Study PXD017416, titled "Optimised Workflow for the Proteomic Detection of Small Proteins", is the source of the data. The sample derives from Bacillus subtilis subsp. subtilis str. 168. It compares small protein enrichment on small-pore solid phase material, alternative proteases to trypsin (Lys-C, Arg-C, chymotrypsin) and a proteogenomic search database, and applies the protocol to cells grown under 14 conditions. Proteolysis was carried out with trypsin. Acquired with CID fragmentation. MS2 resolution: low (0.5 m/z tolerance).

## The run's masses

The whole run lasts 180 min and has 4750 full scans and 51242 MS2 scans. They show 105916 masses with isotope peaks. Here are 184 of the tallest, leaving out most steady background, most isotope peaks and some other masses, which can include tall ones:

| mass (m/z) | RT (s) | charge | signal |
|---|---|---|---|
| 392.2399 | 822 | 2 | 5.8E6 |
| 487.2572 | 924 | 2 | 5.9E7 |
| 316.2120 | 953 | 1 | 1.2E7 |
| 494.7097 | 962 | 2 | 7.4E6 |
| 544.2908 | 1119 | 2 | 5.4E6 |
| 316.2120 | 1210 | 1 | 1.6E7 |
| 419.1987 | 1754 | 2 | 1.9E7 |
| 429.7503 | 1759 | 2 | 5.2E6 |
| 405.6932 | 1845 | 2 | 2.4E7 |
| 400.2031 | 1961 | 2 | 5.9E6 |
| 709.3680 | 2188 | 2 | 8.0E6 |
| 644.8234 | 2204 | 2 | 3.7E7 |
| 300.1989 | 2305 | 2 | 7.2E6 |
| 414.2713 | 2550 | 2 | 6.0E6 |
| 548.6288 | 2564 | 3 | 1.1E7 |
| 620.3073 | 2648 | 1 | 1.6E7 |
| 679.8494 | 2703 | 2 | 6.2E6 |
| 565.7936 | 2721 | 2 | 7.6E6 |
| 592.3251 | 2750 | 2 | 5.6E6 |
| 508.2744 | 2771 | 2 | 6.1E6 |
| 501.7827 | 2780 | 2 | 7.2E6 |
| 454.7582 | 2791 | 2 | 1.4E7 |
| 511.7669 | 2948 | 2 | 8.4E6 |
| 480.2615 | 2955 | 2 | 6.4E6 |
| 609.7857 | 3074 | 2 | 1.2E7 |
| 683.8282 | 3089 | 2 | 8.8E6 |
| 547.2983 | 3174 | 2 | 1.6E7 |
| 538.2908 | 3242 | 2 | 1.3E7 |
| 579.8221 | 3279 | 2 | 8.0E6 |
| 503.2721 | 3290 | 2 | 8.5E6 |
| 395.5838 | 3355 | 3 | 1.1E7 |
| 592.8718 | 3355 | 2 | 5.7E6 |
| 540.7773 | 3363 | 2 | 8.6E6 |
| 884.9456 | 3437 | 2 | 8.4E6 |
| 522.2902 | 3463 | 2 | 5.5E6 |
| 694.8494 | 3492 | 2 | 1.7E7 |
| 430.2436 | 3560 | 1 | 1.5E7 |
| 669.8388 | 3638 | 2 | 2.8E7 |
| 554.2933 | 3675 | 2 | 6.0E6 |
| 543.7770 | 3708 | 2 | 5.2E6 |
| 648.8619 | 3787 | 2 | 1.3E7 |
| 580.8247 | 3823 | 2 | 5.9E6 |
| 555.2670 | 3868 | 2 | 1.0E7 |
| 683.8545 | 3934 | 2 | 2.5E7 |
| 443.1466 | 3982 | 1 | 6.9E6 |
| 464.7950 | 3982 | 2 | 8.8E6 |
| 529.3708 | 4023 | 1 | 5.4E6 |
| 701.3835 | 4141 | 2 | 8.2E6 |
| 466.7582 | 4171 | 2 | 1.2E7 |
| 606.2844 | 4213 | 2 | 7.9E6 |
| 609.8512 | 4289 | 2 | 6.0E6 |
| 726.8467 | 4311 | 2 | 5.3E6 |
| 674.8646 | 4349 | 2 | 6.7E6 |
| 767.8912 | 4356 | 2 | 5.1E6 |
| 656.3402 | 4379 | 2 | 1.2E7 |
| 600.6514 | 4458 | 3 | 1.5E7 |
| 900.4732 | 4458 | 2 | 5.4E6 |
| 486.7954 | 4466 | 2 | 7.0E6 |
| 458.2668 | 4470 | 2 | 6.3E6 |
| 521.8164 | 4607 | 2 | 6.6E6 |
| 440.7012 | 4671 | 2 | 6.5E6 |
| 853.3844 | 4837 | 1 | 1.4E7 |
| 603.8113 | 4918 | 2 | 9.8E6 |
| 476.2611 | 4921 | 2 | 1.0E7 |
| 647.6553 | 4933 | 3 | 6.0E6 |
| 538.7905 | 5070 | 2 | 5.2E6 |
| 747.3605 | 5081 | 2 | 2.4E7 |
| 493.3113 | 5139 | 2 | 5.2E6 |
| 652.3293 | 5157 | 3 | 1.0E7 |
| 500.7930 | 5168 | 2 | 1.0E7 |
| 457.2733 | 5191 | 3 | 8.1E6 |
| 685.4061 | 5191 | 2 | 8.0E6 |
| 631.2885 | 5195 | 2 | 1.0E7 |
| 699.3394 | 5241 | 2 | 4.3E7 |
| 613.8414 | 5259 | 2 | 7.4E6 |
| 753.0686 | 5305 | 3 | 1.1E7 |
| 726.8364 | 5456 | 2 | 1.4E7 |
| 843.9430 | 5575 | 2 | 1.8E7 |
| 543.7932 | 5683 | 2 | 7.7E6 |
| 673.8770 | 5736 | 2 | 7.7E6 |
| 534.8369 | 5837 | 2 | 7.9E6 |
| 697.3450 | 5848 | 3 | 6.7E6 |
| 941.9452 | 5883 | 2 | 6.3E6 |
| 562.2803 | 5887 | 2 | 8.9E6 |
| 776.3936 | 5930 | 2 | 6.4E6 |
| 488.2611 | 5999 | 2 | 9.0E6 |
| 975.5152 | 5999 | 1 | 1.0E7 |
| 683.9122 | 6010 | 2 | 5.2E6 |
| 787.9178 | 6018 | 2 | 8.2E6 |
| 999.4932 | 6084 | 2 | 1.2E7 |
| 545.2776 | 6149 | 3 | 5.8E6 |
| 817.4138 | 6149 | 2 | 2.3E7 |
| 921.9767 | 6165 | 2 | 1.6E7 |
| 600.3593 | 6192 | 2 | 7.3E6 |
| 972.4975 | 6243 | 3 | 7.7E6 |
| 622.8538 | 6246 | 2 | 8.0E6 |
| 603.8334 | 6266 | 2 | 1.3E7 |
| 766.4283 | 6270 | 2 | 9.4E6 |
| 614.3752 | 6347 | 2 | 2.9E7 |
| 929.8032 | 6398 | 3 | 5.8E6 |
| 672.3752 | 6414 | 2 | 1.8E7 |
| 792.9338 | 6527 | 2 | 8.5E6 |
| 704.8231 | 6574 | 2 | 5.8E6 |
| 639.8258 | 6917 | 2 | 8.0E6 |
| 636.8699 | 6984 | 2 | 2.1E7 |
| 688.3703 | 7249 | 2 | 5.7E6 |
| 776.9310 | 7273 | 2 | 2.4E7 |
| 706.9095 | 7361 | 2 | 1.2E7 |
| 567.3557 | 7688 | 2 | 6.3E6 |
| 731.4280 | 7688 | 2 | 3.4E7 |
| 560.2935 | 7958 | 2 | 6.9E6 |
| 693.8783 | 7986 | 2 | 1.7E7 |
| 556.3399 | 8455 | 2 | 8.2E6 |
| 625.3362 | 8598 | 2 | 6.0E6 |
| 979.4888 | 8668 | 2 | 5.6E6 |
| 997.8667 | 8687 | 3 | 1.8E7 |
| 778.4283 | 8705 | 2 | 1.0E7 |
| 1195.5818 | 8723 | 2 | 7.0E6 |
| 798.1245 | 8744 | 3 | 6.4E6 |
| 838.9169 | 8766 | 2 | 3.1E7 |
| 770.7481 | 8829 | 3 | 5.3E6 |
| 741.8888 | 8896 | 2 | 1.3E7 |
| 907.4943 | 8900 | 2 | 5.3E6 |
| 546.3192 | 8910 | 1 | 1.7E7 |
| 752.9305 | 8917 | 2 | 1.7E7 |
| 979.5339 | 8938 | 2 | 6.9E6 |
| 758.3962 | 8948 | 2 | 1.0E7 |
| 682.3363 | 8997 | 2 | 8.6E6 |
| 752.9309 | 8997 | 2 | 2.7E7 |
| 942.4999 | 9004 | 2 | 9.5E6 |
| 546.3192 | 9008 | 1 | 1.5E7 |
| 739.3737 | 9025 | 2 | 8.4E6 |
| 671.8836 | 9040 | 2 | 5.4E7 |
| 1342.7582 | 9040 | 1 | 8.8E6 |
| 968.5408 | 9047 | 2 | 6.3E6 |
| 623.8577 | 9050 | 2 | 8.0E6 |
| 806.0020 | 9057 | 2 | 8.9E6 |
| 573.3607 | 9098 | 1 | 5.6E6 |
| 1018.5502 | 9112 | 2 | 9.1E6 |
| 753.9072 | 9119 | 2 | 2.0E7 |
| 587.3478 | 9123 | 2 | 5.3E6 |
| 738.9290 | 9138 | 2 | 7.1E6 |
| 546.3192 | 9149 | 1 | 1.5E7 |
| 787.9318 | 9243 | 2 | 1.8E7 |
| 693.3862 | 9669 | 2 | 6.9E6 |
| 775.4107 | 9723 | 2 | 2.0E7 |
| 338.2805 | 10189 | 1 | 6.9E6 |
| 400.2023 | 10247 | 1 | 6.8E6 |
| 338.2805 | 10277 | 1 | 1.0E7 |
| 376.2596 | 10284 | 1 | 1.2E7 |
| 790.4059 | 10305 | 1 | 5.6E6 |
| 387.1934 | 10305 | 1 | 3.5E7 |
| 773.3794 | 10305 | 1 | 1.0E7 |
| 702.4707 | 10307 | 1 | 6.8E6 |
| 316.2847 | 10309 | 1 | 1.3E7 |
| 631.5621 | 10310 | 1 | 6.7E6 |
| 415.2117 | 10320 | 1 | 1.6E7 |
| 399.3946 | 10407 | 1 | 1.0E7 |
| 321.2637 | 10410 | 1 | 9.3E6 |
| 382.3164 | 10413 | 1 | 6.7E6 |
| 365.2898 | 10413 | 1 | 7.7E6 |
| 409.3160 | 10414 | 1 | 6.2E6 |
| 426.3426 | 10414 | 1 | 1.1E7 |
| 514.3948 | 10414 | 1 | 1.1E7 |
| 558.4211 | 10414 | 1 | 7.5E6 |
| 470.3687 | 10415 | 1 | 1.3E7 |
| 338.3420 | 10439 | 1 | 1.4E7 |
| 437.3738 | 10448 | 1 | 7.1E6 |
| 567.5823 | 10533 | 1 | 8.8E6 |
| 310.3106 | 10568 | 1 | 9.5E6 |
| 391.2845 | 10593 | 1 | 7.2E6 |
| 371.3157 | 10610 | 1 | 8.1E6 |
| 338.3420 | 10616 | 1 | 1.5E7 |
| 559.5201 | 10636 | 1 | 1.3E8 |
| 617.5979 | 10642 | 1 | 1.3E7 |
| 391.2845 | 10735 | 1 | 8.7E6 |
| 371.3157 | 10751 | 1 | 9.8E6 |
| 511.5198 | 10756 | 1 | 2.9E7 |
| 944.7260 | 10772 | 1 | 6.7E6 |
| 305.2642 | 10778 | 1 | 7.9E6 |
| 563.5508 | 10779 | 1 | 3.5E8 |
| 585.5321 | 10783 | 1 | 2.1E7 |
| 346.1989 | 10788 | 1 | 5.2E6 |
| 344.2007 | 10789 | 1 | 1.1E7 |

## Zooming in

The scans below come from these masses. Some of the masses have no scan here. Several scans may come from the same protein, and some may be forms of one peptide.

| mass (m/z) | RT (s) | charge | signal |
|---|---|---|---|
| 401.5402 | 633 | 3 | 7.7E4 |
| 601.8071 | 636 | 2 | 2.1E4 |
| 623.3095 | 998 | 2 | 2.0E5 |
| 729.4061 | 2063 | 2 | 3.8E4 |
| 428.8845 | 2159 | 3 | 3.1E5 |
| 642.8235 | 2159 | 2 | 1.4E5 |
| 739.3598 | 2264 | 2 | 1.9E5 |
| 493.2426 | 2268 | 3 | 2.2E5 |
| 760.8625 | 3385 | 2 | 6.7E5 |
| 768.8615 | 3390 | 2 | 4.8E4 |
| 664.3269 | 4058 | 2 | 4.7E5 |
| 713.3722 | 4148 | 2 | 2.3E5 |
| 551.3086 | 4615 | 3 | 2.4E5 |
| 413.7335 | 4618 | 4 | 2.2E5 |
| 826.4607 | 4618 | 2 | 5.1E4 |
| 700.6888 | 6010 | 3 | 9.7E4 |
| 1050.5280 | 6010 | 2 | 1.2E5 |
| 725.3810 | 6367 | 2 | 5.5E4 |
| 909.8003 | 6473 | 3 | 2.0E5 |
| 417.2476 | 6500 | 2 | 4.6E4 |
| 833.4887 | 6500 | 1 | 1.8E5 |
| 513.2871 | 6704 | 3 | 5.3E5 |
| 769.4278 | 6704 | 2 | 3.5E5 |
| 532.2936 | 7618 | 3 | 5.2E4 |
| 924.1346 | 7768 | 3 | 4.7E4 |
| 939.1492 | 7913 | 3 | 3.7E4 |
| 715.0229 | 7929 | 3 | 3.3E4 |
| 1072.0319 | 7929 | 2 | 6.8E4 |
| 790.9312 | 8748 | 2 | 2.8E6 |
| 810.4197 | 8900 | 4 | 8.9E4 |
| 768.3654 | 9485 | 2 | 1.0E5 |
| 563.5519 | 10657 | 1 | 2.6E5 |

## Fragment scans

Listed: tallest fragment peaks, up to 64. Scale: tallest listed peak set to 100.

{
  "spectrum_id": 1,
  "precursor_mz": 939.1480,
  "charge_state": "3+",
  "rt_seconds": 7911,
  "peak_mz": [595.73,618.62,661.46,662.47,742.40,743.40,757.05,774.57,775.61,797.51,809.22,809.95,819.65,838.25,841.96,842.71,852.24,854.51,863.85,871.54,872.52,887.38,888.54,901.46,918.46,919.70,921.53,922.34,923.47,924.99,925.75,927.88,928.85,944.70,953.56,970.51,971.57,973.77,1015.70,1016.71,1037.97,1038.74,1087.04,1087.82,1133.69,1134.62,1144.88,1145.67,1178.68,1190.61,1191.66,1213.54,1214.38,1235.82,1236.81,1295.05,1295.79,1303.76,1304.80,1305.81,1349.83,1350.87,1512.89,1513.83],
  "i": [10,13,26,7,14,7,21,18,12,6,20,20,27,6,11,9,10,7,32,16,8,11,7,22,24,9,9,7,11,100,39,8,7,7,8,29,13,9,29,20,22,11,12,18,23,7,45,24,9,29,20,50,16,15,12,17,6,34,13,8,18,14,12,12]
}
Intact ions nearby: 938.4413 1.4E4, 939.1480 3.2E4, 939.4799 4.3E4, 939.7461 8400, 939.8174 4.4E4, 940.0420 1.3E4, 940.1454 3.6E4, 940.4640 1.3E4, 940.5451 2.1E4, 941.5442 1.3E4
Proposed sequence: (carb)-AIYHDVEVYGIYNGYAGLISGKIEK - leaning
Source protein: ATP-dependent 6-phosphofructokinase (pfkA, O34529), if the peptide is right
Fragment assignments: y22++ at 1213.54 | y21++ at 1144.88 | b11 at 1303.76 | y23+++ at 863.85 | b8 at 970.51 | b10 at 1190.61 | y10 at 1015.70 | b14++ at 819.65 | y6 at 661.46 | b9 at 1133.69 | y19++ at 1037.97 | y14++ at 757.05 | y10 isotope at 1016.71 | b10 isotope at 1191.66 | y13 at 1349.83 | y7 at 774.57 | y23++ at 1295.05 | b7 at 871.54 | y12 at 1235.82 | y13 isotope at 1350.87 | b6 at 742.40 | b8 isotope at 971.57 | y12++ at 618.62 | b11 isotope at 1304.80 | y14 at 1512.89 | y12 isotope at 1236.81 | y20++ at 1087.04 | y14 isotope at 1513.83 | y16++ at 841.96 | y17++ at 923.47 | y11 at 1178.68 | b7 isotope at 872.52 | b8-NH3 at 953.56 | y6 isotope at 662.47 | y9 at 944.70 | b9 isotope at 1134.62 | b6 isotope at 743.40

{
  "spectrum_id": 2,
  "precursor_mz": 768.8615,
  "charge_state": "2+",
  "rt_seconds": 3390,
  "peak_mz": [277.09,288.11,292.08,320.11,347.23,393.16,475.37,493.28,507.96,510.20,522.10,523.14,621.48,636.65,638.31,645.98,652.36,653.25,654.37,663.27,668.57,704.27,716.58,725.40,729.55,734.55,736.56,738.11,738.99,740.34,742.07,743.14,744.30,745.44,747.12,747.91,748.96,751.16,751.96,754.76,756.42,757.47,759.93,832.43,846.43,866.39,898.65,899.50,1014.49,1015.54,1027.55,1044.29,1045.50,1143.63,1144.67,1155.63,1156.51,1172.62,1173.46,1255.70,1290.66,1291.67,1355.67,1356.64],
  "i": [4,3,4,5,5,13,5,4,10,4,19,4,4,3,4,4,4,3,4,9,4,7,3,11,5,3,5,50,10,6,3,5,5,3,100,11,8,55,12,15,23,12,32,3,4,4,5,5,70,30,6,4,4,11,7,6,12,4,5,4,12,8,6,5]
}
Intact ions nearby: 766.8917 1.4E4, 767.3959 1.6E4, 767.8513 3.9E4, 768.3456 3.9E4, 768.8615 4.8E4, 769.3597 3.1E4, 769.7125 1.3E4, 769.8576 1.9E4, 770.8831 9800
Proposed sequence: (carb)-HTVEQNM(ox)YQLSK - tentative
Source protein: ATP-dependent 6-phosphofructokinase (pfkA, O34529), if the peptide is right
Fragment assignments: prec-H2O++ at 759.93 | y6++ at 393.16 | y9 at 1156.51 | y8 at 1027.55 | b9-NH3 at 1173.46 | y4 at 475.37 | y3 at 347.23 | b8-H2O at 1044.29 | y10 at 1255.70 | b4 at 510.20

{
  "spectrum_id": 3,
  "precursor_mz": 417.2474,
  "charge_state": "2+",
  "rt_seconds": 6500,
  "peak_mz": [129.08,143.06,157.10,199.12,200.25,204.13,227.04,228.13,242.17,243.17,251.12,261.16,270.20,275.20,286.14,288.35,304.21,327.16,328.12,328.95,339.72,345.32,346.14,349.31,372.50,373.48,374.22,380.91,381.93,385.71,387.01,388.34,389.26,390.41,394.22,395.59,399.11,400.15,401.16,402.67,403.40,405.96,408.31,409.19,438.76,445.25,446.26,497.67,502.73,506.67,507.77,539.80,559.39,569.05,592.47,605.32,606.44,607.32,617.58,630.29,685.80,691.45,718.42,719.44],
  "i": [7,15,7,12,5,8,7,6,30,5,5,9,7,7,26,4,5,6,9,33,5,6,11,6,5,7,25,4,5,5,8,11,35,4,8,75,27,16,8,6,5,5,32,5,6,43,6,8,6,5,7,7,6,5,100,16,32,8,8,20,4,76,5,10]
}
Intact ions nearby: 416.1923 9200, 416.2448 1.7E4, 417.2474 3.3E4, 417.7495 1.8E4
Proposed sequence: (carb)-VVFGIAGK - fairly confident
Source protein: Mannitol-specific phosphotransferase enzyme IIA component (mtlF, C0H3V2)
Fragment assignments: y6 at 592.47 | y7 at 691.45 | y5 at 445.25 | b3 at 389.26 | prec-H2O++ at 408.31 | b2 at 242.17 | b6 at 630.29 | b1 at 143.06 | y4 at 388.34 | y7++ at 346.14 | y2 at 204.13 | y1-H2O at 129.08 | y3 at 275.20 | b5 at 559.39 | b3 isotope at 390.41

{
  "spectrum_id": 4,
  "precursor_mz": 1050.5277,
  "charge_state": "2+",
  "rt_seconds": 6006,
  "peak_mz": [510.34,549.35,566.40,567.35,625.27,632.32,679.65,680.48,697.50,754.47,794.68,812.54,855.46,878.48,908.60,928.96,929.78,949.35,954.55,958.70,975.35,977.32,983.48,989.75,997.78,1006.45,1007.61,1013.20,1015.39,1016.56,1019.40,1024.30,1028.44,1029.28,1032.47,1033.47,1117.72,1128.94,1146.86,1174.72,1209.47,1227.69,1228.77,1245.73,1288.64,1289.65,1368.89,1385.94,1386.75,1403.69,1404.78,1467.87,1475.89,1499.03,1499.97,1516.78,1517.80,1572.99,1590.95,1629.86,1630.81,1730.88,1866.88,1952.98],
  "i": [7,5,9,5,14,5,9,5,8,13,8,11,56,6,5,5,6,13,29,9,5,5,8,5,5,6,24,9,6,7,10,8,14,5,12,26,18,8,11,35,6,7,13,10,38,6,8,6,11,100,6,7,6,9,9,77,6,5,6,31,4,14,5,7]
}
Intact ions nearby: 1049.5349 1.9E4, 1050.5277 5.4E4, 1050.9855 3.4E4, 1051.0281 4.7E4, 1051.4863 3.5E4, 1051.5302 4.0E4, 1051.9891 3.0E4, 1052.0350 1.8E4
Proposed sequence: LAGQTLIDNGYVTEDYISK - confident
Source protein: Mannitol-specific phosphotransferase enzyme IIA component (mtlF, C0H3V2)
Fragment assignments: y12 at 1403.69 | y13 at 1516.78 | y7 at 855.46 | y11 at 1288.64 | y10 at 1174.72 | y14 at 1629.86 | y8 at 954.55 | y9 at 1117.72 | y15 at 1730.88 | y5 at 625.27 | b12-NH3 at 1228.77 | y6 at 754.47 | b8 at 812.54 | y12-NH3 at 1386.75 | b12 at 1245.73 | b6-H2O at 566.40 | y17++ at 958.70 | b7 at 697.50 | b10 at 983.48 | b12-H2O at 1227.69 | y4 at 510.34 | y11 isotope at 1289.65 | y12 isotope at 1404.78 | b14 at 1475.89 | y13 isotope at 1517.80 | b15 at 1590.95 | b17 at 1866.88 | b9-H2O at 908.60 | y14 isotope at 1630.81

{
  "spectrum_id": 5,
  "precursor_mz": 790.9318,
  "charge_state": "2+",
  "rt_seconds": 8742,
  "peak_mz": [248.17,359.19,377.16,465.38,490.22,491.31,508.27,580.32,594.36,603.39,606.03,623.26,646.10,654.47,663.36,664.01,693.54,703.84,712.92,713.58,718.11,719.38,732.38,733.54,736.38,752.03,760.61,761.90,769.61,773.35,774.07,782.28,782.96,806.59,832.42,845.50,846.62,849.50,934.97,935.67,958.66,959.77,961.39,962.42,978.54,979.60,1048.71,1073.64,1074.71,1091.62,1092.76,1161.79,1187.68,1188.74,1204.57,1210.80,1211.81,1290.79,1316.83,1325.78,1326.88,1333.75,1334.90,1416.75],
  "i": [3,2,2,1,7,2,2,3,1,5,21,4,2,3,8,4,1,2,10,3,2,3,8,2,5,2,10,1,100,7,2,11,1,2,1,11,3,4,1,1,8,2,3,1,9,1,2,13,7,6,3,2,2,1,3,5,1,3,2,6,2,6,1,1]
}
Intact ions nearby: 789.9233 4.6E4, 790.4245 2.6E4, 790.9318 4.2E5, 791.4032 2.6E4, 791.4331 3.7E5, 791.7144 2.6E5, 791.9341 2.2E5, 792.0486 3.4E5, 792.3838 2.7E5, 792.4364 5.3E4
Proposed sequence: (carb)-LVDHDIIEILETK - fairly confident
Source protein: ATP-dependent 6-phosphofructokinase (pfkA, O34529)
Fragment assignments: y10++ at 606.03 | y9 at 1073.64 | prec-H2O++ at 782.28 | y7 at 845.50 | y12++ at 712.92 | b8 at 978.54 | y8 at 958.66 | y11++ at 663.36 | y6 at 732.38 | y9 isotope at 1074.71 | b11 at 1333.75 | b9 at 1091.62 | y11 at 1325.78 | b6 at 736.38 | y5 at 603.39 | y10 at 1210.80 | b7 at 849.50 | b5 at 623.26 | b6-NH3 at 719.38 | b10 at 1204.57 | y7 isotope at 846.62 | y2 at 248.17 | y11-H2O++ at 654.47 | b9 isotope at 1092.76 | y3-H2O at 359.19 | y8 isotope at 959.77 | y6 isotope at 733.54 | y11 isotope at 1326.88 | b8 isotope at 979.60 | y10 isotope at 1211.81 | b12-H2O at 1416.75 | b11 isotope at 1334.90

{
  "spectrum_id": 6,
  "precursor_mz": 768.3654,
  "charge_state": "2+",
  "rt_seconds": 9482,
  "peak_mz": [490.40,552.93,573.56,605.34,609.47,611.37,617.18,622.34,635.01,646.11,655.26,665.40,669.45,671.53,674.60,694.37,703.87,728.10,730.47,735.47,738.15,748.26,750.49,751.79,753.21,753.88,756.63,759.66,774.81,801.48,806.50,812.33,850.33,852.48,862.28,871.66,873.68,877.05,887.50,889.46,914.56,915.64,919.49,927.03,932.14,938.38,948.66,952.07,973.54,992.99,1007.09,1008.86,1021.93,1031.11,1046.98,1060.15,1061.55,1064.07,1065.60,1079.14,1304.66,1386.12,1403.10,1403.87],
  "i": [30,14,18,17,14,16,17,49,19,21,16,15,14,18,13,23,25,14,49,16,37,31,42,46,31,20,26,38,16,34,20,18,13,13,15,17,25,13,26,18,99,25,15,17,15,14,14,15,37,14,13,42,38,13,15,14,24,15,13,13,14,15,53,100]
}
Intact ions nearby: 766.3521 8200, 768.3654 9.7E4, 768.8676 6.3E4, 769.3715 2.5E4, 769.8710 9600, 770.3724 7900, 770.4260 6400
Proposed sequence: (carb)-SEEDLIAIFNEVN - fairly confident
Source protein: Mannitol-specific phosphotransferase enzyme IIA component (mtlF, C0H3V2)
Fragment assignments: b12 at 1403.87 | b8 at 914.56 | y5 at 622.34 | b6 at 730.47 | prec-H2O++ at 759.66 | b7 at 801.48 | b8 isotope at 915.64 | b9 at 1061.55 | y7 at 806.50 | y5-NH3 at 605.34 | y6 at 735.47 | y8 at 919.49 | b11 at 1304.66

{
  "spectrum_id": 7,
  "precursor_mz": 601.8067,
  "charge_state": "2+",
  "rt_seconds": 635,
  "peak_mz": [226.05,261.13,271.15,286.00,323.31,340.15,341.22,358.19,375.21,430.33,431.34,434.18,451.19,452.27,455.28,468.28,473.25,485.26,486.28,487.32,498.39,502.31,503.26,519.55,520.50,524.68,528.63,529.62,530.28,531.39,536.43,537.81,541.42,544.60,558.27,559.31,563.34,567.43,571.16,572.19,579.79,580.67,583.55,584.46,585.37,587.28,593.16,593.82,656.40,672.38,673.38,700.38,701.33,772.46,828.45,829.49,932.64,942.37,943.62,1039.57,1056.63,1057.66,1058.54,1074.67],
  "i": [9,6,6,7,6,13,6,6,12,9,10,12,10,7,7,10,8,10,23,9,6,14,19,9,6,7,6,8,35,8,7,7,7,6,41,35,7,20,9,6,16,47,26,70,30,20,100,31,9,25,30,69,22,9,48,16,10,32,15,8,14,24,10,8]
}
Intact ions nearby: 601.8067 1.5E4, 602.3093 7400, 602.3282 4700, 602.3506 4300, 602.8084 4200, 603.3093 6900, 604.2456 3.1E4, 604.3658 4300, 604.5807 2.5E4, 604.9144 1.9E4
Proposed sequence: GGRC(cam)VGIQNNK - confident
Source protein: ATP-dependent 6-phosphofructokinase (pfkA, O34529)
Fragment assignments: prec-H2O++ at 593.16 | b7 at 700.38 | b8 at 828.45 | b5 at 530.28 | b9 at 942.37 | y6 at 673.38 | a7 at 672.38 | y4-NH3 at 486.28 | b7 isotope at 701.33 | b6 at 587.28 | y4 at 503.26 | b8 isotope at 829.49 | a5 at 502.31 | b10 at 1056.63 | y3 at 375.21 | b4 at 431.34 | y4-H2O at 485.26 | y7 at 772.46 | y4-NH3 isotope at 487.32 | b5 isotope at 531.39 | b10-NH3 at 1039.57 | y2 at 261.13 | y3-NH3 at 358.19 | b3 at 271.15

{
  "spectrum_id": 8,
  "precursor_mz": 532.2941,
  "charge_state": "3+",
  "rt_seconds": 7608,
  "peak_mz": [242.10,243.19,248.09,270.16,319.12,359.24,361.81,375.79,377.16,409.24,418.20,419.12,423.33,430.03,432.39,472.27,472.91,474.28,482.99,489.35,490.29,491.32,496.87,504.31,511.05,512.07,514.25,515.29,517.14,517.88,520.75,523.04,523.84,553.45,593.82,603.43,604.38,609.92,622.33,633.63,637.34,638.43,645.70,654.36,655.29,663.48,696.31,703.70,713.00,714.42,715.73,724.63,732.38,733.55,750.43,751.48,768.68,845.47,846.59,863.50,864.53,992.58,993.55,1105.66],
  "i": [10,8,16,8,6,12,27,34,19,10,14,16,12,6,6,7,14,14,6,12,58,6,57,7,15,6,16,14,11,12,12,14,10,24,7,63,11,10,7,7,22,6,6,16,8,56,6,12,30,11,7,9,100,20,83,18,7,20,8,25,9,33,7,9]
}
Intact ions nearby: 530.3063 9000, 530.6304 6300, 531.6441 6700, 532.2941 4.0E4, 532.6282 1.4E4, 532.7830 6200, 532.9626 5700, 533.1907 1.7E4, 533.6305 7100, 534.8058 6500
Against scan 5, this peptide measures about 14.01 Da heavier. Shared peaks include scan 5's y2, y5, y6, y7, y11++ and y12++. Moved by the same mass: scan 5's b5 to 637.34, b6 to 750.43, b7 to 863.50, b8 to 992.58, b9 to 1105.66.
Proposed sequence: (cam)-LVDHDIIEILETK - leaning
Source protein: ATP-dependent 6-phosphofructokinase (pfkA, O34529), if the peptide is right
Fragment assignments: y6 at 732.38 | b6 at 750.43 | y5 at 603.43 | y4 at 490.29 | b8++ at 496.87 | y11++ at 663.48 | b6++ at 375.79 | b8 at 992.58 | y12++ at 713.00 | b7 at 863.50 | b9++ at 553.45 | b5 at 637.34 | y6 isotope at 733.55 | y7 at 845.47 | y3 at 377.16 | b6 isotope at 751.48 | y11-H2O++ at 654.36 | y2 at 248.09 | y3-H2O at 359.24 | y7++ or b7-H2O++ at 423.33 | y5 isotope at 604.38 | y6-H2O at 714.42 | b10++ at 609.92 | b7 isotope at 864.53 | b9 at 1105.66 | y7 isotope at 846.59 | b2 at 270.16 | b4-H2O at 504.31 | y4-H2O at 472.27 | b8 isotope at 993.55 | b5++ at 319.12 | b7++ at 432.39 | b5 isotope at 638.43 | y4 isotope at 491.32

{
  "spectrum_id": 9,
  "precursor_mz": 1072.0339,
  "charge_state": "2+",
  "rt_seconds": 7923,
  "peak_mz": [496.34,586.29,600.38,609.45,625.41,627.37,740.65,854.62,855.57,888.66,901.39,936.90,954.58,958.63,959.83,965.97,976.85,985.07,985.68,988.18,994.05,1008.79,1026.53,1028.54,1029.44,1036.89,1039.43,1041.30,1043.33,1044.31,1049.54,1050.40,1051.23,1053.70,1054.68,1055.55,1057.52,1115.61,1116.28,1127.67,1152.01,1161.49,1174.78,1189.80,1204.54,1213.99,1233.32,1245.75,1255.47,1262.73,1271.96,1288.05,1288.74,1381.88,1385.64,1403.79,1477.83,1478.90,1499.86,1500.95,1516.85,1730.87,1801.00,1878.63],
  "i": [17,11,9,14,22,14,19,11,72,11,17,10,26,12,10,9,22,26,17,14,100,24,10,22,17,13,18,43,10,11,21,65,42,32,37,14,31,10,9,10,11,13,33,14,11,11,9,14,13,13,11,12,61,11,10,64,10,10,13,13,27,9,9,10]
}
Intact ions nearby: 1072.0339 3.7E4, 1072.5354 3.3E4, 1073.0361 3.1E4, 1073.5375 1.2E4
Compared with scan 4, this peptide measures about 43.01 Da heavier. Shared peaks include scan 4's y5, y8, y10, y11, y12, y13, y15 and y17++. Shifted by that mass: scan 4's b7 to 740.65, b10 to 1026.53.
Proposed sequence: (carb)-LAGQTLIDNGYVTEDYISK - fairly confident
Source protein: Mannitol-specific phosphotransferase enzyme IIA component (mtlF, C0H3V2)
Fragment assignments: y18++ at 994.05 | y7 or b8 at 855.57 | y12 at 1403.79 | y11 at 1288.74 | y10 at 1174.78 | y13 at 1516.85 | y8 at 954.58 | y5 at 625.41 | b7 at 740.65 | b5-H2O at 496.34 | b6 at 627.37 | b11 at 1189.80 | b6-H2O at 609.45 | b14-H2O at 1500.95 | y17++ at 958.63 | b10 at 1026.53 | y15 at 1730.87

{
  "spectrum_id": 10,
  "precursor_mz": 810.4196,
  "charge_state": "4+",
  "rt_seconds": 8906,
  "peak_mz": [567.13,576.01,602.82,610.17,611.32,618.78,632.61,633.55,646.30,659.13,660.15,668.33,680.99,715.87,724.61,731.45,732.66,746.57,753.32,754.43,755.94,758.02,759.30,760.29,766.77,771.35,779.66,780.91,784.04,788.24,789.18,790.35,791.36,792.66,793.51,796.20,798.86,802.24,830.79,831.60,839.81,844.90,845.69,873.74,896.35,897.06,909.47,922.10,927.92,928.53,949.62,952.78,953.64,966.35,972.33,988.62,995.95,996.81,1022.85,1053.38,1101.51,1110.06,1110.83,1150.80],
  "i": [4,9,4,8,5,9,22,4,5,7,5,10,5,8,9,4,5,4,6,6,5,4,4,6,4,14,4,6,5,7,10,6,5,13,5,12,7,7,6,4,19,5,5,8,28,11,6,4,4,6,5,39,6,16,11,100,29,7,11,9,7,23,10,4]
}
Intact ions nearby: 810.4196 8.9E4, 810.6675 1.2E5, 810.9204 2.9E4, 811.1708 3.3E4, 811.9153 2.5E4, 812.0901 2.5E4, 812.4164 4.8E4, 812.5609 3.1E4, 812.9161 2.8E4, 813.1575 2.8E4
Proposed sequence: NNEHLDILSNIAIIC(cam)SEEENIERLISAK selected as M+1 - leaning
Source protein: Mannitol-specific phosphotransferase enzyme IIA component (mtlF, C0H3V2), if the peptide is right
Fragment assignments: y16++ at 952.78 | b11++ at 632.61 | b10++ at 576.01 | b13++ at 724.61 | b8 at 949.62

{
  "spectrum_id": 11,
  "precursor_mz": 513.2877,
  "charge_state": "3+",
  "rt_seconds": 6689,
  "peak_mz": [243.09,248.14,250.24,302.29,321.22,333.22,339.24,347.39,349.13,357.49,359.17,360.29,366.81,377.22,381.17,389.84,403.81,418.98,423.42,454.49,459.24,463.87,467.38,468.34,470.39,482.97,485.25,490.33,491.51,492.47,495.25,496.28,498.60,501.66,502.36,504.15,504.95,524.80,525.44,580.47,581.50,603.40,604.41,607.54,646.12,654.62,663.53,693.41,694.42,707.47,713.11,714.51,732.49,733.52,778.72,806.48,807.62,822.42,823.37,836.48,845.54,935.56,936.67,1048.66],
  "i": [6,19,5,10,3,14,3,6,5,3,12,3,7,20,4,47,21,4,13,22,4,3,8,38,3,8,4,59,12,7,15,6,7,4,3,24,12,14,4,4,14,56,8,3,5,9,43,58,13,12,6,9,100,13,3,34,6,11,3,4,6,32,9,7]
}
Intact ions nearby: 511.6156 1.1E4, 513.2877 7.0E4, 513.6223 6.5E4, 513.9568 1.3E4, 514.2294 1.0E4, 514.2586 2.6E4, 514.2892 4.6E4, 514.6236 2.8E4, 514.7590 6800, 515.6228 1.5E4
Relative to scan 5, this peptide measures about 43.01 Da lighter. Recurring here: scan 5's y2, y5, y6, y7, y11++ and y12++. Moved by the same mass: scan 5's b6 to 693.41, b7 to 806.48, b8 to 935.56, b9 to 1048.66.
Proposed sequence: LVDHDIIEILETK - confident
Source protein: ATP-dependent 6-phosphofructokinase (pfkA, O34529)
Fragment assignments: y6 at 732.49 | y4 at 490.33 | b6 at 693.41 | y5 at 603.40 | y11++ at 663.53 | b8++ at 468.34 | b7 at 806.48 | b8 at 935.56 | b7++ at 403.81 | y3 at 377.22 | y2 at 248.14 | b10++ at 581.50 | b9++ at 524.80 | y7++ at 423.42 | b6 isotope at 694.42 | y6 isotope at 733.52 | y3-H2O at 359.17 | y4 isotope at 491.51 | y5++ at 302.29 | y11-H2O++ at 654.62 | b8 isotope at 936.67 | y5 isotope at 604.41 | b9 at 1048.66 | y6++ at 366.81 | b7 isotope at 807.62 | y12++ at 713.11 | y7 at 845.54 | b6++ at 347.39 | b11++ at 646.12 | b8-H2O++ at 459.24

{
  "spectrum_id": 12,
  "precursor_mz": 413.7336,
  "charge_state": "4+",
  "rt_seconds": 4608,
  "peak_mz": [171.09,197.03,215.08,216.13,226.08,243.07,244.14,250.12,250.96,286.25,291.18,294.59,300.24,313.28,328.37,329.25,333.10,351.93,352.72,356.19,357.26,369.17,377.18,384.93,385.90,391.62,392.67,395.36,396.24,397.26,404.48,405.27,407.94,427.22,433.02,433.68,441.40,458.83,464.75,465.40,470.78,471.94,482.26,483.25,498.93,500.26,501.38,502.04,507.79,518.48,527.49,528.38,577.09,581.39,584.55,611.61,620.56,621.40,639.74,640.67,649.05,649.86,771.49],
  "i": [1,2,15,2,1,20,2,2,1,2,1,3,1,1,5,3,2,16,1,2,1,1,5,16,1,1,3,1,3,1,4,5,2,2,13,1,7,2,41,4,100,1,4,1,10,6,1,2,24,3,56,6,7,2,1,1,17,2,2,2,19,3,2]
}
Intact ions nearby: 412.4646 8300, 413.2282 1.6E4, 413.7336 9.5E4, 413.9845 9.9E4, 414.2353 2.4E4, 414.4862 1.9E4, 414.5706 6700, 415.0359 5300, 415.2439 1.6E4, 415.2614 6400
Proposed sequence: LELGSVGDIIHRGGTK - confident
Source protein: ATP-dependent 6-phosphofructokinase (pfkA, O34529)
Fragment assignments: y14+++ at 470.78 | y10++ at 527.49 | y14-H2O+++ at 464.75 | y15-H2O+++ at 507.79 | b2 at 243.07 | y13++ at 649.05 | y12++ at 620.56 | y7++ or y11+++ at 384.93 | y10+++ at 351.93 | a2 at 215.08 | y13+++ or y8-NH3++ at 433.02 | y9++ at 498.93 | y11++ at 577.09 | y8++ at 441.40 | b5-H2O at 482.26 | b3 at 356.19 | b8 at 771.49 | b5-H2O isotope at 483.25

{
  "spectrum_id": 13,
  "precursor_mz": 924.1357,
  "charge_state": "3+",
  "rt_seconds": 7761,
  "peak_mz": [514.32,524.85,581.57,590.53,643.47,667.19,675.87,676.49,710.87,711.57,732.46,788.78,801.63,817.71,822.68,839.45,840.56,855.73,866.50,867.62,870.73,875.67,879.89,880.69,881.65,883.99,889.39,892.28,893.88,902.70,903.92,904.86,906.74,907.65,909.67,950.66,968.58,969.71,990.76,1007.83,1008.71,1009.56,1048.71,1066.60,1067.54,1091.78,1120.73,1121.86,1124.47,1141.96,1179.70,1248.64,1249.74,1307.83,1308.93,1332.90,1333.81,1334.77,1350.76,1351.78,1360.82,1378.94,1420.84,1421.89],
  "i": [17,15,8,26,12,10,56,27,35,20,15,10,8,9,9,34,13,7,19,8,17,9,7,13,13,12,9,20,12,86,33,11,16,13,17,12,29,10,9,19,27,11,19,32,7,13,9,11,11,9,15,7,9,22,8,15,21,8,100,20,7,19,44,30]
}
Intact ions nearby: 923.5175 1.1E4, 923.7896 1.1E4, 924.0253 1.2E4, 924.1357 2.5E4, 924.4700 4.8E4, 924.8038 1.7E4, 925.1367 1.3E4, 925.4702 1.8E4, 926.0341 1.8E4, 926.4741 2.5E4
Proposed sequence: (carb)-SEVLHSGISIIQIPEGVEYGEGNTAK - doubtful
Source protein: Mannitol-specific phosphotransferase enzyme IIA component (mtlF, C0H3V2), if the peptide is right
Fragment assignments: y13 at 1350.76 | y13++ at 675.87 | b13 at 1420.84 | b13++ at 710.87 | y8 at 839.45 | b10 at 1066.60 | b13 isotope at 1421.89 | y9 at 968.58 | y7 at 676.49 | b11++ at 590.53 | b12 at 1307.83 | y13 isotope at 1351.78 | b8 at 866.50 | y17++ at 909.67 | b11 at 1179.70 | y14++ at 732.46 | y8 isotope at 840.56 | y11 at 1124.47 | y9 isotope at 969.71 | b8 isotope at 867.62 | b12 isotope at 1308.93

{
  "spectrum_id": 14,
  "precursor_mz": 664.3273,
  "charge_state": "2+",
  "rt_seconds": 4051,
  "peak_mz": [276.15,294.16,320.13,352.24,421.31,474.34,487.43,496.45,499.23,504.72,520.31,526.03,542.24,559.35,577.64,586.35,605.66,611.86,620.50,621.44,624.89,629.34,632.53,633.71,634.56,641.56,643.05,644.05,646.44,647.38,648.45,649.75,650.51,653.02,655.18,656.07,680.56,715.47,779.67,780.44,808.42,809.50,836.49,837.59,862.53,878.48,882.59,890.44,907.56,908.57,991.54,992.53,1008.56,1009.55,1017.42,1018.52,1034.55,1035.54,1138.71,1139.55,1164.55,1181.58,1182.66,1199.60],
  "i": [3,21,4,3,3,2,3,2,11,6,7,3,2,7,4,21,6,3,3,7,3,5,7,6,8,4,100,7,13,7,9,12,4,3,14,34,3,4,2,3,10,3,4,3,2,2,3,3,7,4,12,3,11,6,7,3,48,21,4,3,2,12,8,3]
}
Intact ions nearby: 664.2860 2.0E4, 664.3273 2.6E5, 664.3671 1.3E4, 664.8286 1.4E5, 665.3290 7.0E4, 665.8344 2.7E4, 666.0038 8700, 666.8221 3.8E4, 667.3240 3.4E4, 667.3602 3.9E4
Proposed sequence: (carb)-LYTARC(cam)PEFK - fairly confident
Source protein: ATP-dependent 6-phosphofructokinase (pfkA, O34529)
Fragment assignments: b8 at 1034.55 | y2 at 294.16 | y9++ at 586.35 | b8 isotope at 1035.54 | prec-H2O++ at 655.18 | b9 at 1181.58 | y8-NH3 at 991.54 | y8 at 1008.56 | b6 at 808.42 | b5 at 648.45 | b9 isotope at 1182.66 | y7 at 907.56 | b8-NH3 at 1017.42 | y4 at 520.31 | y8 isotope at 1009.55 | b2 at 320.13 | y6 at 836.49 | y7 isotope at 908.57 | y2-H2O at 276.15 | y8-NH3 isotope at 992.53 | a6 at 780.44 | b8-NH3 isotope at 1018.52 | y7-NH3 at 890.44 | b3 at 421.31 | b6 isotope at 809.50 | y6 isotope at 837.59 | b4-H2O at 474.34 | b9-NH3 at 1164.55

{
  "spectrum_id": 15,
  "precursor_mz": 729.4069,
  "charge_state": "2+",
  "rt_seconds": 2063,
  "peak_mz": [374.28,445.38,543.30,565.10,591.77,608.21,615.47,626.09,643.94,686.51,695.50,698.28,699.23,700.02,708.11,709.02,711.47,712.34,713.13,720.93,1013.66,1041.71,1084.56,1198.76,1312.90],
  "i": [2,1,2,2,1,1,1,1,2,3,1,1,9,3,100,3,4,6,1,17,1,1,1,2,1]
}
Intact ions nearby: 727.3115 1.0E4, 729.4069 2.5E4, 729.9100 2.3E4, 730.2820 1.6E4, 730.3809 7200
Proposed sequence: (carb)-TVEGREKGIANLK - doubtful
Source protein: ATP-dependent 6-phosphofructokinase (pfkA, O34529), if the peptide is right
Fragment assignments: y3 at 374.28 | b9 at 1013.66 | y4 at 445.38

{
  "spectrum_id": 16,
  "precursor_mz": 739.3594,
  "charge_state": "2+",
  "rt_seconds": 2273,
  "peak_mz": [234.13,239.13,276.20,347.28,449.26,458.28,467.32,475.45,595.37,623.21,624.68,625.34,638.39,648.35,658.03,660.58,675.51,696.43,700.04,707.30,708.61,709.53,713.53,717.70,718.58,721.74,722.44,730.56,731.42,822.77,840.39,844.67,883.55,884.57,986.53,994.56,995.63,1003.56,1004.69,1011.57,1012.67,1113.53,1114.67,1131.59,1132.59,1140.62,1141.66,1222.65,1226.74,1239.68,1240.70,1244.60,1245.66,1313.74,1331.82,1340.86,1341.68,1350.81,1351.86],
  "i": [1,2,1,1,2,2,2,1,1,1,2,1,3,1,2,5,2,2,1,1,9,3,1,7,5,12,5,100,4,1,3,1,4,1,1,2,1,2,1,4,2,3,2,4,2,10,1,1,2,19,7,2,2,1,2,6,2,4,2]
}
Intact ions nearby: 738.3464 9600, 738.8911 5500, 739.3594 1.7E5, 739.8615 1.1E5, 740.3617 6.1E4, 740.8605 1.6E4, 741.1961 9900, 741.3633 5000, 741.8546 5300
Proposed sequence: HTVEQNMYQLSK - confident
Source protein: ATP-dependent 6-phosphofructokinase (pfkA, O34529)
Fragment assignments: prec-H2O++ at 730.56 | y10 at 1239.68 | y9 at 1140.62 | y10 isotope at 1240.70 | y11 at 1340.86 | y8 at 1011.57 | y7 at 883.55 | b9 at 1131.59 | b7 at 840.39 | y5 at 638.39 | b9-H2O at 1113.53 | b10-H2O at 1226.74 | b10 at 1244.60 | b8 at 1003.56 | b2 at 239.13 | b10 isotope at 1245.66 | y11 isotope at 1341.68 | y8 isotope at 1012.67 | b9 isotope at 1132.59 | y9 isotope at 1141.66 | y7 isotope at 884.57 | y3 at 347.28 | b8 isotope at 1004.69

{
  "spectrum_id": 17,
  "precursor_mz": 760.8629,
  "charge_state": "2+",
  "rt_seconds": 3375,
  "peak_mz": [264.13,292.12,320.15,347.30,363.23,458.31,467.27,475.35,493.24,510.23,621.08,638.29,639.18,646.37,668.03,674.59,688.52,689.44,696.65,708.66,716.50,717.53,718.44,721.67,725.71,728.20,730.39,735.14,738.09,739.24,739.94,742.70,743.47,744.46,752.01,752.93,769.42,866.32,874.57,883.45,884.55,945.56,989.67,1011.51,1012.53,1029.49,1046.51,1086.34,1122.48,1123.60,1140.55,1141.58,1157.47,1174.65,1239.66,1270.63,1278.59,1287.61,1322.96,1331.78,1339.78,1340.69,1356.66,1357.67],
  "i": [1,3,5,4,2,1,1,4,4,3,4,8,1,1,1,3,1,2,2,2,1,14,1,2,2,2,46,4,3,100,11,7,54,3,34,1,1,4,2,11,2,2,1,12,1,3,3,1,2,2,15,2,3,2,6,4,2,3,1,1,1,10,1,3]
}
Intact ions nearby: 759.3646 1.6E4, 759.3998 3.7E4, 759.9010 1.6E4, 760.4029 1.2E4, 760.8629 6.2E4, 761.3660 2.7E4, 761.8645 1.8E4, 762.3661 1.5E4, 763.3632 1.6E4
Compared with scan 16, this peptide measures about 43.01 Da heavier. Recurring here: that scan's y3, y8, y9, y10 and y11. Shifted by that mass: that scan's b8 to 1046.51, b10 to 1287.61.
Proposed sequence: (carb)-HTVEQNMYQLSK - fairly confident
Source protein: ATP-dependent 6-phosphofructokinase (pfkA, O34529)
Fragment assignments: prec-H2O++ at 752.01 | y9 at 1140.55 | y8 at 1011.51 | y7 or b7 at 883.45 | y11 at 1340.69 | y10 at 1239.66 | b4-NH3 at 493.24 | b7-NH3 at 866.32 | y3 at 347.30 | b10-NH3 at 1270.63 | y4 at 475.35 | b9-NH3 at 1157.47 | b10 at 1287.61 | b8-NH3 at 1029.49 | b11-NH3 at 1357.67 | b4 at 510.23 | b8 at 1046.51 | y9-H2O at 1122.48 | y9 isotope at 1141.58 | y8 isotope at 1012.53

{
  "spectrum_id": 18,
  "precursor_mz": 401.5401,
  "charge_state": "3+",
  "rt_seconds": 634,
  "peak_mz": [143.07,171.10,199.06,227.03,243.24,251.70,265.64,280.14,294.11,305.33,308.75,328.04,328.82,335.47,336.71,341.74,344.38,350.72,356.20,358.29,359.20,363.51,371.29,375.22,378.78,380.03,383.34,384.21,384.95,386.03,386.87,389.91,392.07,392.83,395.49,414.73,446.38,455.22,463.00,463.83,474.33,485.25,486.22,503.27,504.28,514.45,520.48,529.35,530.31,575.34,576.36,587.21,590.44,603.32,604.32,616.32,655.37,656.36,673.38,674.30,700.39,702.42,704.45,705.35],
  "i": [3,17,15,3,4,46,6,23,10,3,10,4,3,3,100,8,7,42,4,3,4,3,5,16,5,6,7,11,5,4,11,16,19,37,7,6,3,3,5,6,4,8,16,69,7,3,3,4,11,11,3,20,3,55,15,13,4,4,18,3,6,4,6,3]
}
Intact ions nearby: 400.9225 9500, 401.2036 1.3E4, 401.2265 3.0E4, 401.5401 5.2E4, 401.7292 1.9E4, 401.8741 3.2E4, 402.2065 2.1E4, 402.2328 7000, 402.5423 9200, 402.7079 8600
The same neutral mass as scan 7, at another charge and at about the same time. Shared peaks include that scan's b5, b6, b7, y3, y4 and y6.
Proposed sequence: GGRC(cam)VGIQNNK - confident
Source protein: ATP-dependent 6-phosphofructokinase (pfkA, O34529)
Fragment assignments: y4 at 503.27 | b7++ at 350.72 | b6 at 587.21 | y6 at 673.38 | y3 at 375.22 | y4-NH3 at 486.22 | y5 at 616.32 | y7++ at 386.87 | b5 at 530.31 | b6++ at 294.11 | y5++ at 308.75 | b7-H2O++ at 341.74 | y4-H2O at 485.25 | y4 isotope at 504.28 | b8++ at 414.73 | b7 at 700.39 | b5++ at 265.64 | y6 isotope at 674.30

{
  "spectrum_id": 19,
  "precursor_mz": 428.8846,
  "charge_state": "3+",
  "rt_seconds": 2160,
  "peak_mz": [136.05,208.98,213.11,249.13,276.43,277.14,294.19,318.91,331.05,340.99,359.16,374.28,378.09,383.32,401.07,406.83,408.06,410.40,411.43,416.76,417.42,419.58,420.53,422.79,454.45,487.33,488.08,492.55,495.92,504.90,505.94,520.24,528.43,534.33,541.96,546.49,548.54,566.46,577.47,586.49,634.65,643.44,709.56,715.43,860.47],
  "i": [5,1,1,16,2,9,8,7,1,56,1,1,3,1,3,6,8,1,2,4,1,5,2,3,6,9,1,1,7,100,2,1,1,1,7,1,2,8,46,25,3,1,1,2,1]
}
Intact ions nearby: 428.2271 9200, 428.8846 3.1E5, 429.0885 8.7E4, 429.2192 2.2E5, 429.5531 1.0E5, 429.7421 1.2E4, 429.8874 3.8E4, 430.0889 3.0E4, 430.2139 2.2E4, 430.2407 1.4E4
Relative to scan 14, the neutral mass is about 43.01 Da lighter. The peaks in common include scan 14's y2 and y9++. Shifted by that mass: that scan's b2 to 277.14, b3 to 378.09.
Proposed sequence: LYTARC(cam)PEFK - confident
Source protein: ATP-dependent 6-phosphofructokinase (pfkA, O34529)
Fragment assignments: y8++ at 504.90 | y5++ at 340.99 | y9-H2O++ at 577.47 | y9++ at 586.49 | a2 at 249.13 | b8-H2O++ at 487.33 | b2 at 277.14 | y2 at 294.19 | y7++ at 454.45 | Imm-Y at 136.05 | b3 at 378.09

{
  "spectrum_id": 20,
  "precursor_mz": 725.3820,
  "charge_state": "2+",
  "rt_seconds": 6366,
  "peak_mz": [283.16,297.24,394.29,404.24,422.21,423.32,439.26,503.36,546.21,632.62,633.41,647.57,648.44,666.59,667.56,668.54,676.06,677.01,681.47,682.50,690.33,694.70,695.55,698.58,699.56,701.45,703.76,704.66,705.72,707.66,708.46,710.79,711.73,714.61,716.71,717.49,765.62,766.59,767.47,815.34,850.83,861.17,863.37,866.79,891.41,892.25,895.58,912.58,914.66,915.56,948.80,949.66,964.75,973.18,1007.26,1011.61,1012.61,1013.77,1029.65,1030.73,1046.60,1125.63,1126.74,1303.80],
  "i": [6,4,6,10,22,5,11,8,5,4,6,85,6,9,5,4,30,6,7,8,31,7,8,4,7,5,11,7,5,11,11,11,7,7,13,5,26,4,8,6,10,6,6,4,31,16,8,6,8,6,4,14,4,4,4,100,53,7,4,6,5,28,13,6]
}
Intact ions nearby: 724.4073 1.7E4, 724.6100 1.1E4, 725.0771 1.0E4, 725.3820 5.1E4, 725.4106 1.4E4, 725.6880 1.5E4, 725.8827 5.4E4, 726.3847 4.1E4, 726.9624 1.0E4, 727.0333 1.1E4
Proposed sequence: VGPANPFTYVWAK - confident
Source protein: Uncharacterized protein YlbL (ylbL, O34470)
Fragment assignments: y8 at 1011.61 | y11++ at 647.57 | y8 isotope at 1012.61 | y12++ at 676.06 | y9 at 1125.63 | b5-NH3 at 422.21 | y9 isotope at 1126.74 | prec-H2O++ at 716.71 | b5 at 439.26 | y3 at 404.24 | y5 at 666.59 | y6 at 767.47 | y7 at 914.66 | y4 at 503.36 | b12 at 1303.80 | b5-NH3 isotope at 423.32 | b10 at 1046.60 | b10-NH3 at 1029.65 | a4 at 297.24

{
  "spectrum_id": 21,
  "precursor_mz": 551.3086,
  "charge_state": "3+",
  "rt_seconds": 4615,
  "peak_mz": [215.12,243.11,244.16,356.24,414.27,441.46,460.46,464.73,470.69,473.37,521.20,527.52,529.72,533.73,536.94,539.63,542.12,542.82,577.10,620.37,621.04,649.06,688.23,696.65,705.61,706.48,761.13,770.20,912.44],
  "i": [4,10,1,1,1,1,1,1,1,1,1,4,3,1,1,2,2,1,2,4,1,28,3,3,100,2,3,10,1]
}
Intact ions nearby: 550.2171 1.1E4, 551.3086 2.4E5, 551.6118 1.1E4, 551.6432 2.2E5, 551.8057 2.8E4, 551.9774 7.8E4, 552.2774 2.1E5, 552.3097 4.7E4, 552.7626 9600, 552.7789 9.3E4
Same neutral mass as scan 12, at another charge and at about the same time. Shared peaks include scan 12's b2, y10++, y11++, y12++ and y13++.
Proposed sequence: LELGSVGDIIHRGGTK - fairly confident
Source protein: ATP-dependent 6-phosphofructokinase (pfkA, O34529)
Fragment assignments: y14++ at 705.61 | y13++ at 649.06 | b2 at 243.11 | y15++ at 770.20 | a2 at 215.12 | y12++ at 620.37 | y10++ at 527.52 | y15-H2O++ at 761.13 | y11++ at 577.10

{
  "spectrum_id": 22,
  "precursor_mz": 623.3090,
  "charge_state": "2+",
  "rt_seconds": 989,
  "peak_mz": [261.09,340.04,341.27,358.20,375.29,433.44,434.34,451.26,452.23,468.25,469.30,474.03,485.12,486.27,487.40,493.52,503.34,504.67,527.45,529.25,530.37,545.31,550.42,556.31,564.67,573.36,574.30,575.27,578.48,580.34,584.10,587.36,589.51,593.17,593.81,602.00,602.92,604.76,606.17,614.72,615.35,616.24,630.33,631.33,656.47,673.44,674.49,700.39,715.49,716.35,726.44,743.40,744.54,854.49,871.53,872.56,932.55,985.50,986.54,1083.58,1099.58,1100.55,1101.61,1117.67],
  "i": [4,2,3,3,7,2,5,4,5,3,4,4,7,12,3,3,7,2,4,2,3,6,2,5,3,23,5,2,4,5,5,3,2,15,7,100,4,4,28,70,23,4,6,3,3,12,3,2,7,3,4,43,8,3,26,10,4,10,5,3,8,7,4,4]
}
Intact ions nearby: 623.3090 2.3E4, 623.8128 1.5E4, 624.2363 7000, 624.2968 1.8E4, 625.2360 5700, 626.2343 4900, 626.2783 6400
Compared with scan 7, the neutral mass is about 43.00 Da heavier. Shared peaks include scan 7's y3, y4 and y6. Shifted by that mass: scan 7's b5 to 573.36, b6 to 630.33, b7 to 743.40, b8 to 871.53, b9 to 985.50.
Proposed sequence: (carb)-GGRC(cam)VGIQNNK - leaning
Source protein: ATP-dependent 6-phosphofructokinase (pfkA, O34529), if the peptide is right
Fragment assignments: prec-H2O++ at 614.72 | b7 at 743.40 | b8 at 871.53 | b5 at 573.36 | y4-NH3 at 486.27 | y6 at 673.44 | b9 at 985.50 | b8 isotope at 872.56 | b7 isotope at 744.54 | b10 at 1099.58 | y4 at 503.34 | y3 at 375.29 | b10 isotope at 1100.55 | b6 at 630.33 | b9 isotope at 986.54 | b5-NH3 at 556.31 | b5 isotope at 574.30 | b7-NH3 at 726.44 | y8 at 932.55 | y3-NH3 at 358.20 | y6 isotope at 674.49 | y4-NH3 isotope at 487.40 | b6 isotope at 631.33 | b8-NH3 at 854.49 | y6-NH3 at 656.47

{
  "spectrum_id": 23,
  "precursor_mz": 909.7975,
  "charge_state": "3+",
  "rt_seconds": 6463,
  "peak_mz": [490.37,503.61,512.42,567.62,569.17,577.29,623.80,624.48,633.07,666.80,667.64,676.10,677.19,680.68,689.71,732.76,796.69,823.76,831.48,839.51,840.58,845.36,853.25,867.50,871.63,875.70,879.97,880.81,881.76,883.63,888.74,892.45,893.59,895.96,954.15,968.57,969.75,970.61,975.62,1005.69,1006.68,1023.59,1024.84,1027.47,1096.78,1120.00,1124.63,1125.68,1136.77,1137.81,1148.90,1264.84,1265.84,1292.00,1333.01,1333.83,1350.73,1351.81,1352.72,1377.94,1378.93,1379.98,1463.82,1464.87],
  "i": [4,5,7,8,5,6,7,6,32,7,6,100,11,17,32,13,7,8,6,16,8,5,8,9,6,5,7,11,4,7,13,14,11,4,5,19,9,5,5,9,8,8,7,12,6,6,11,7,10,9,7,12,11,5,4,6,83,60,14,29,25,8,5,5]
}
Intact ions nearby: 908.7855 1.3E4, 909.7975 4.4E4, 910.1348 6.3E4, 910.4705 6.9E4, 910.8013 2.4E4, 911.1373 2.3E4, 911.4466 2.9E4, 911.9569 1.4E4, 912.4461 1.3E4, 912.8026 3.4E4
Proposed sequence: SEVLHSGISIIQIPEGVEYGEGNTAK - fairly confident
Source protein: Mannitol-specific phosphotransferase enzyme IIA component (mtlF, C0H3V2)
Fragment assignments: y13++ at 676.10 | y13 at 1350.73 | y13 isotope at 1351.81 | b13++ at 689.71 | b12++ at 633.07 | b13 at 1377.94 | b13 isotope at 1378.93 | y9 at 968.57 | b13-H2O++ at 680.68 | y8 at 839.51 | y14++ at 732.76 | b12 at 1264.84 | y11 at 1124.63 | b12 isotope at 1265.84 | b17++ at 880.81 | b11 at 1136.77 | b11 isotope at 1137.81 | y9 isotope at 969.75 | b10-H2O at 1005.69 | y8 isotope at 840.58 | b10 at 1023.59 | y16++ at 853.25 | y15++ at 796.69 | b10++ at 512.42 | y11 isotope at 1125.68 | b17-H2O++ at 871.63 | y14 isotope at 1464.87 | y14 at 1463.82 | y5 at 490.37

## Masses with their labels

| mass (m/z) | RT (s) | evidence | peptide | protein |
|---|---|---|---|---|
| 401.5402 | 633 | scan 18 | GGRC(cam)VGIQNNK | pfkA |
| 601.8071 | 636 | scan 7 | GGRC(cam)VGIQNNK | pfkA |
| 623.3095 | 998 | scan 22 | (carb)-GGRC(cam)VGIQNNK (uncertain) | pfkA, if the peptide is right |
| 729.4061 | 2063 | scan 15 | (carb)-TVEGREKGIANLK (only a guess) | pfkA, if the peptide is right |
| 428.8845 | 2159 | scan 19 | LYTARC(cam)PEFK | pfkA |
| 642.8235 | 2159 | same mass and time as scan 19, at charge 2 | LYTARC(cam)PEFK | pfkA |
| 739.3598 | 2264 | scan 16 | HTVEQNMYQLSK | pfkA |
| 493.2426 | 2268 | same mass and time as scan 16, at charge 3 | HTVEQNMYQLSK | pfkA |
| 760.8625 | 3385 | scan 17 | (carb)-HTVEQNMYQLSK | pfkA |
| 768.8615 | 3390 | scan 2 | (carb)-HTVEQNM(ox)YQLSK (only a guess) | pfkA, if the peptide is right |
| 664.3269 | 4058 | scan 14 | (carb)-LYTARC(cam)PEFK | pfkA |
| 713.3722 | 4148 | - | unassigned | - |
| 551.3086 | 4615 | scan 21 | LELGSVGDIIHRGGTK | pfkA |
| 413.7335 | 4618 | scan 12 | LELGSVGDIIHRGGTK | pfkA |
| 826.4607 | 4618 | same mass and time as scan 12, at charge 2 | LELGSVGDIIHRGGTK | pfkA |
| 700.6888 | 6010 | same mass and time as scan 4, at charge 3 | LAGQTLIDNGYVTEDYISK | mtlF |
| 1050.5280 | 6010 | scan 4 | LAGQTLIDNGYVTEDYISK | mtlF |
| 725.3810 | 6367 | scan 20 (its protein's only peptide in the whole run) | VGPANPFTYVWAK | ylbL (rests on one peptide) |
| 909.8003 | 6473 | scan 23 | SEVLHSGISIIQIPEGVEYGEGNTAK | mtlF |
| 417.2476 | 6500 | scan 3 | (carb)-VVFGIAGK | mtlF |
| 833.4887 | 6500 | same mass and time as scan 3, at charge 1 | (carb)-VVFGIAGK | mtlF |
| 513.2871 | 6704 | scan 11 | LVDHDIIEILETK | pfkA |
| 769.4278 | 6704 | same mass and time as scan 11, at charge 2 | LVDHDIIEILETK | pfkA |
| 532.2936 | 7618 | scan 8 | (cam)-LVDHDIIEILETK (uncertain) | pfkA, if the peptide is right |
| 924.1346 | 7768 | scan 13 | (carb)-SEVLHSGISIIQIPEGVEYGEGNTAK (only a guess) | mtlF, if the peptide is right |
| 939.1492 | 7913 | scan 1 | (carb)-AIYHDVEVYGIYNGYAGLISGKIEK (uncertain) | pfkA, if the peptide is right |
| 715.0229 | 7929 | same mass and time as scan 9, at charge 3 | (carb)-LAGQTLIDNGYVTEDYISK | mtlF |
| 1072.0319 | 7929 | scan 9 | (carb)-LAGQTLIDNGYVTEDYISK | mtlF |
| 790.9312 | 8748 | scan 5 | (carb)-LVDHDIIEILETK | pfkA |
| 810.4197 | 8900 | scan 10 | NNEHLDILSNIAIIC(cam)SEEENIERLISAK selected as M+1 (uncertain) | mtlF, if the peptide is right |
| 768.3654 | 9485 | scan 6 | (carb)-SEEDLIAIFNEVN | mtlF |
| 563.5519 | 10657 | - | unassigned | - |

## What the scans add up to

- Scans 3, 4, 6, 9 and 23: 4 peptides of Mannitol-specific phosphotransferase enzyme IIA component (mtlF, C0H3V2). These scans cover residues 24-42, 69-102 and 131-143 of its 143 residues. Scans 10 and 13 may belong here too.
- Scans 5, 7, 11, 12, 14, 16, 17, 18, 19 and 21: 5 peptides of ATP-dependent 6-phosphofructokinase (pfkA, O34529). These scans cover residues 52-77 and 280-315 of its 319 residues. Scans 1, 2, 8, 15 and 22 may belong here too.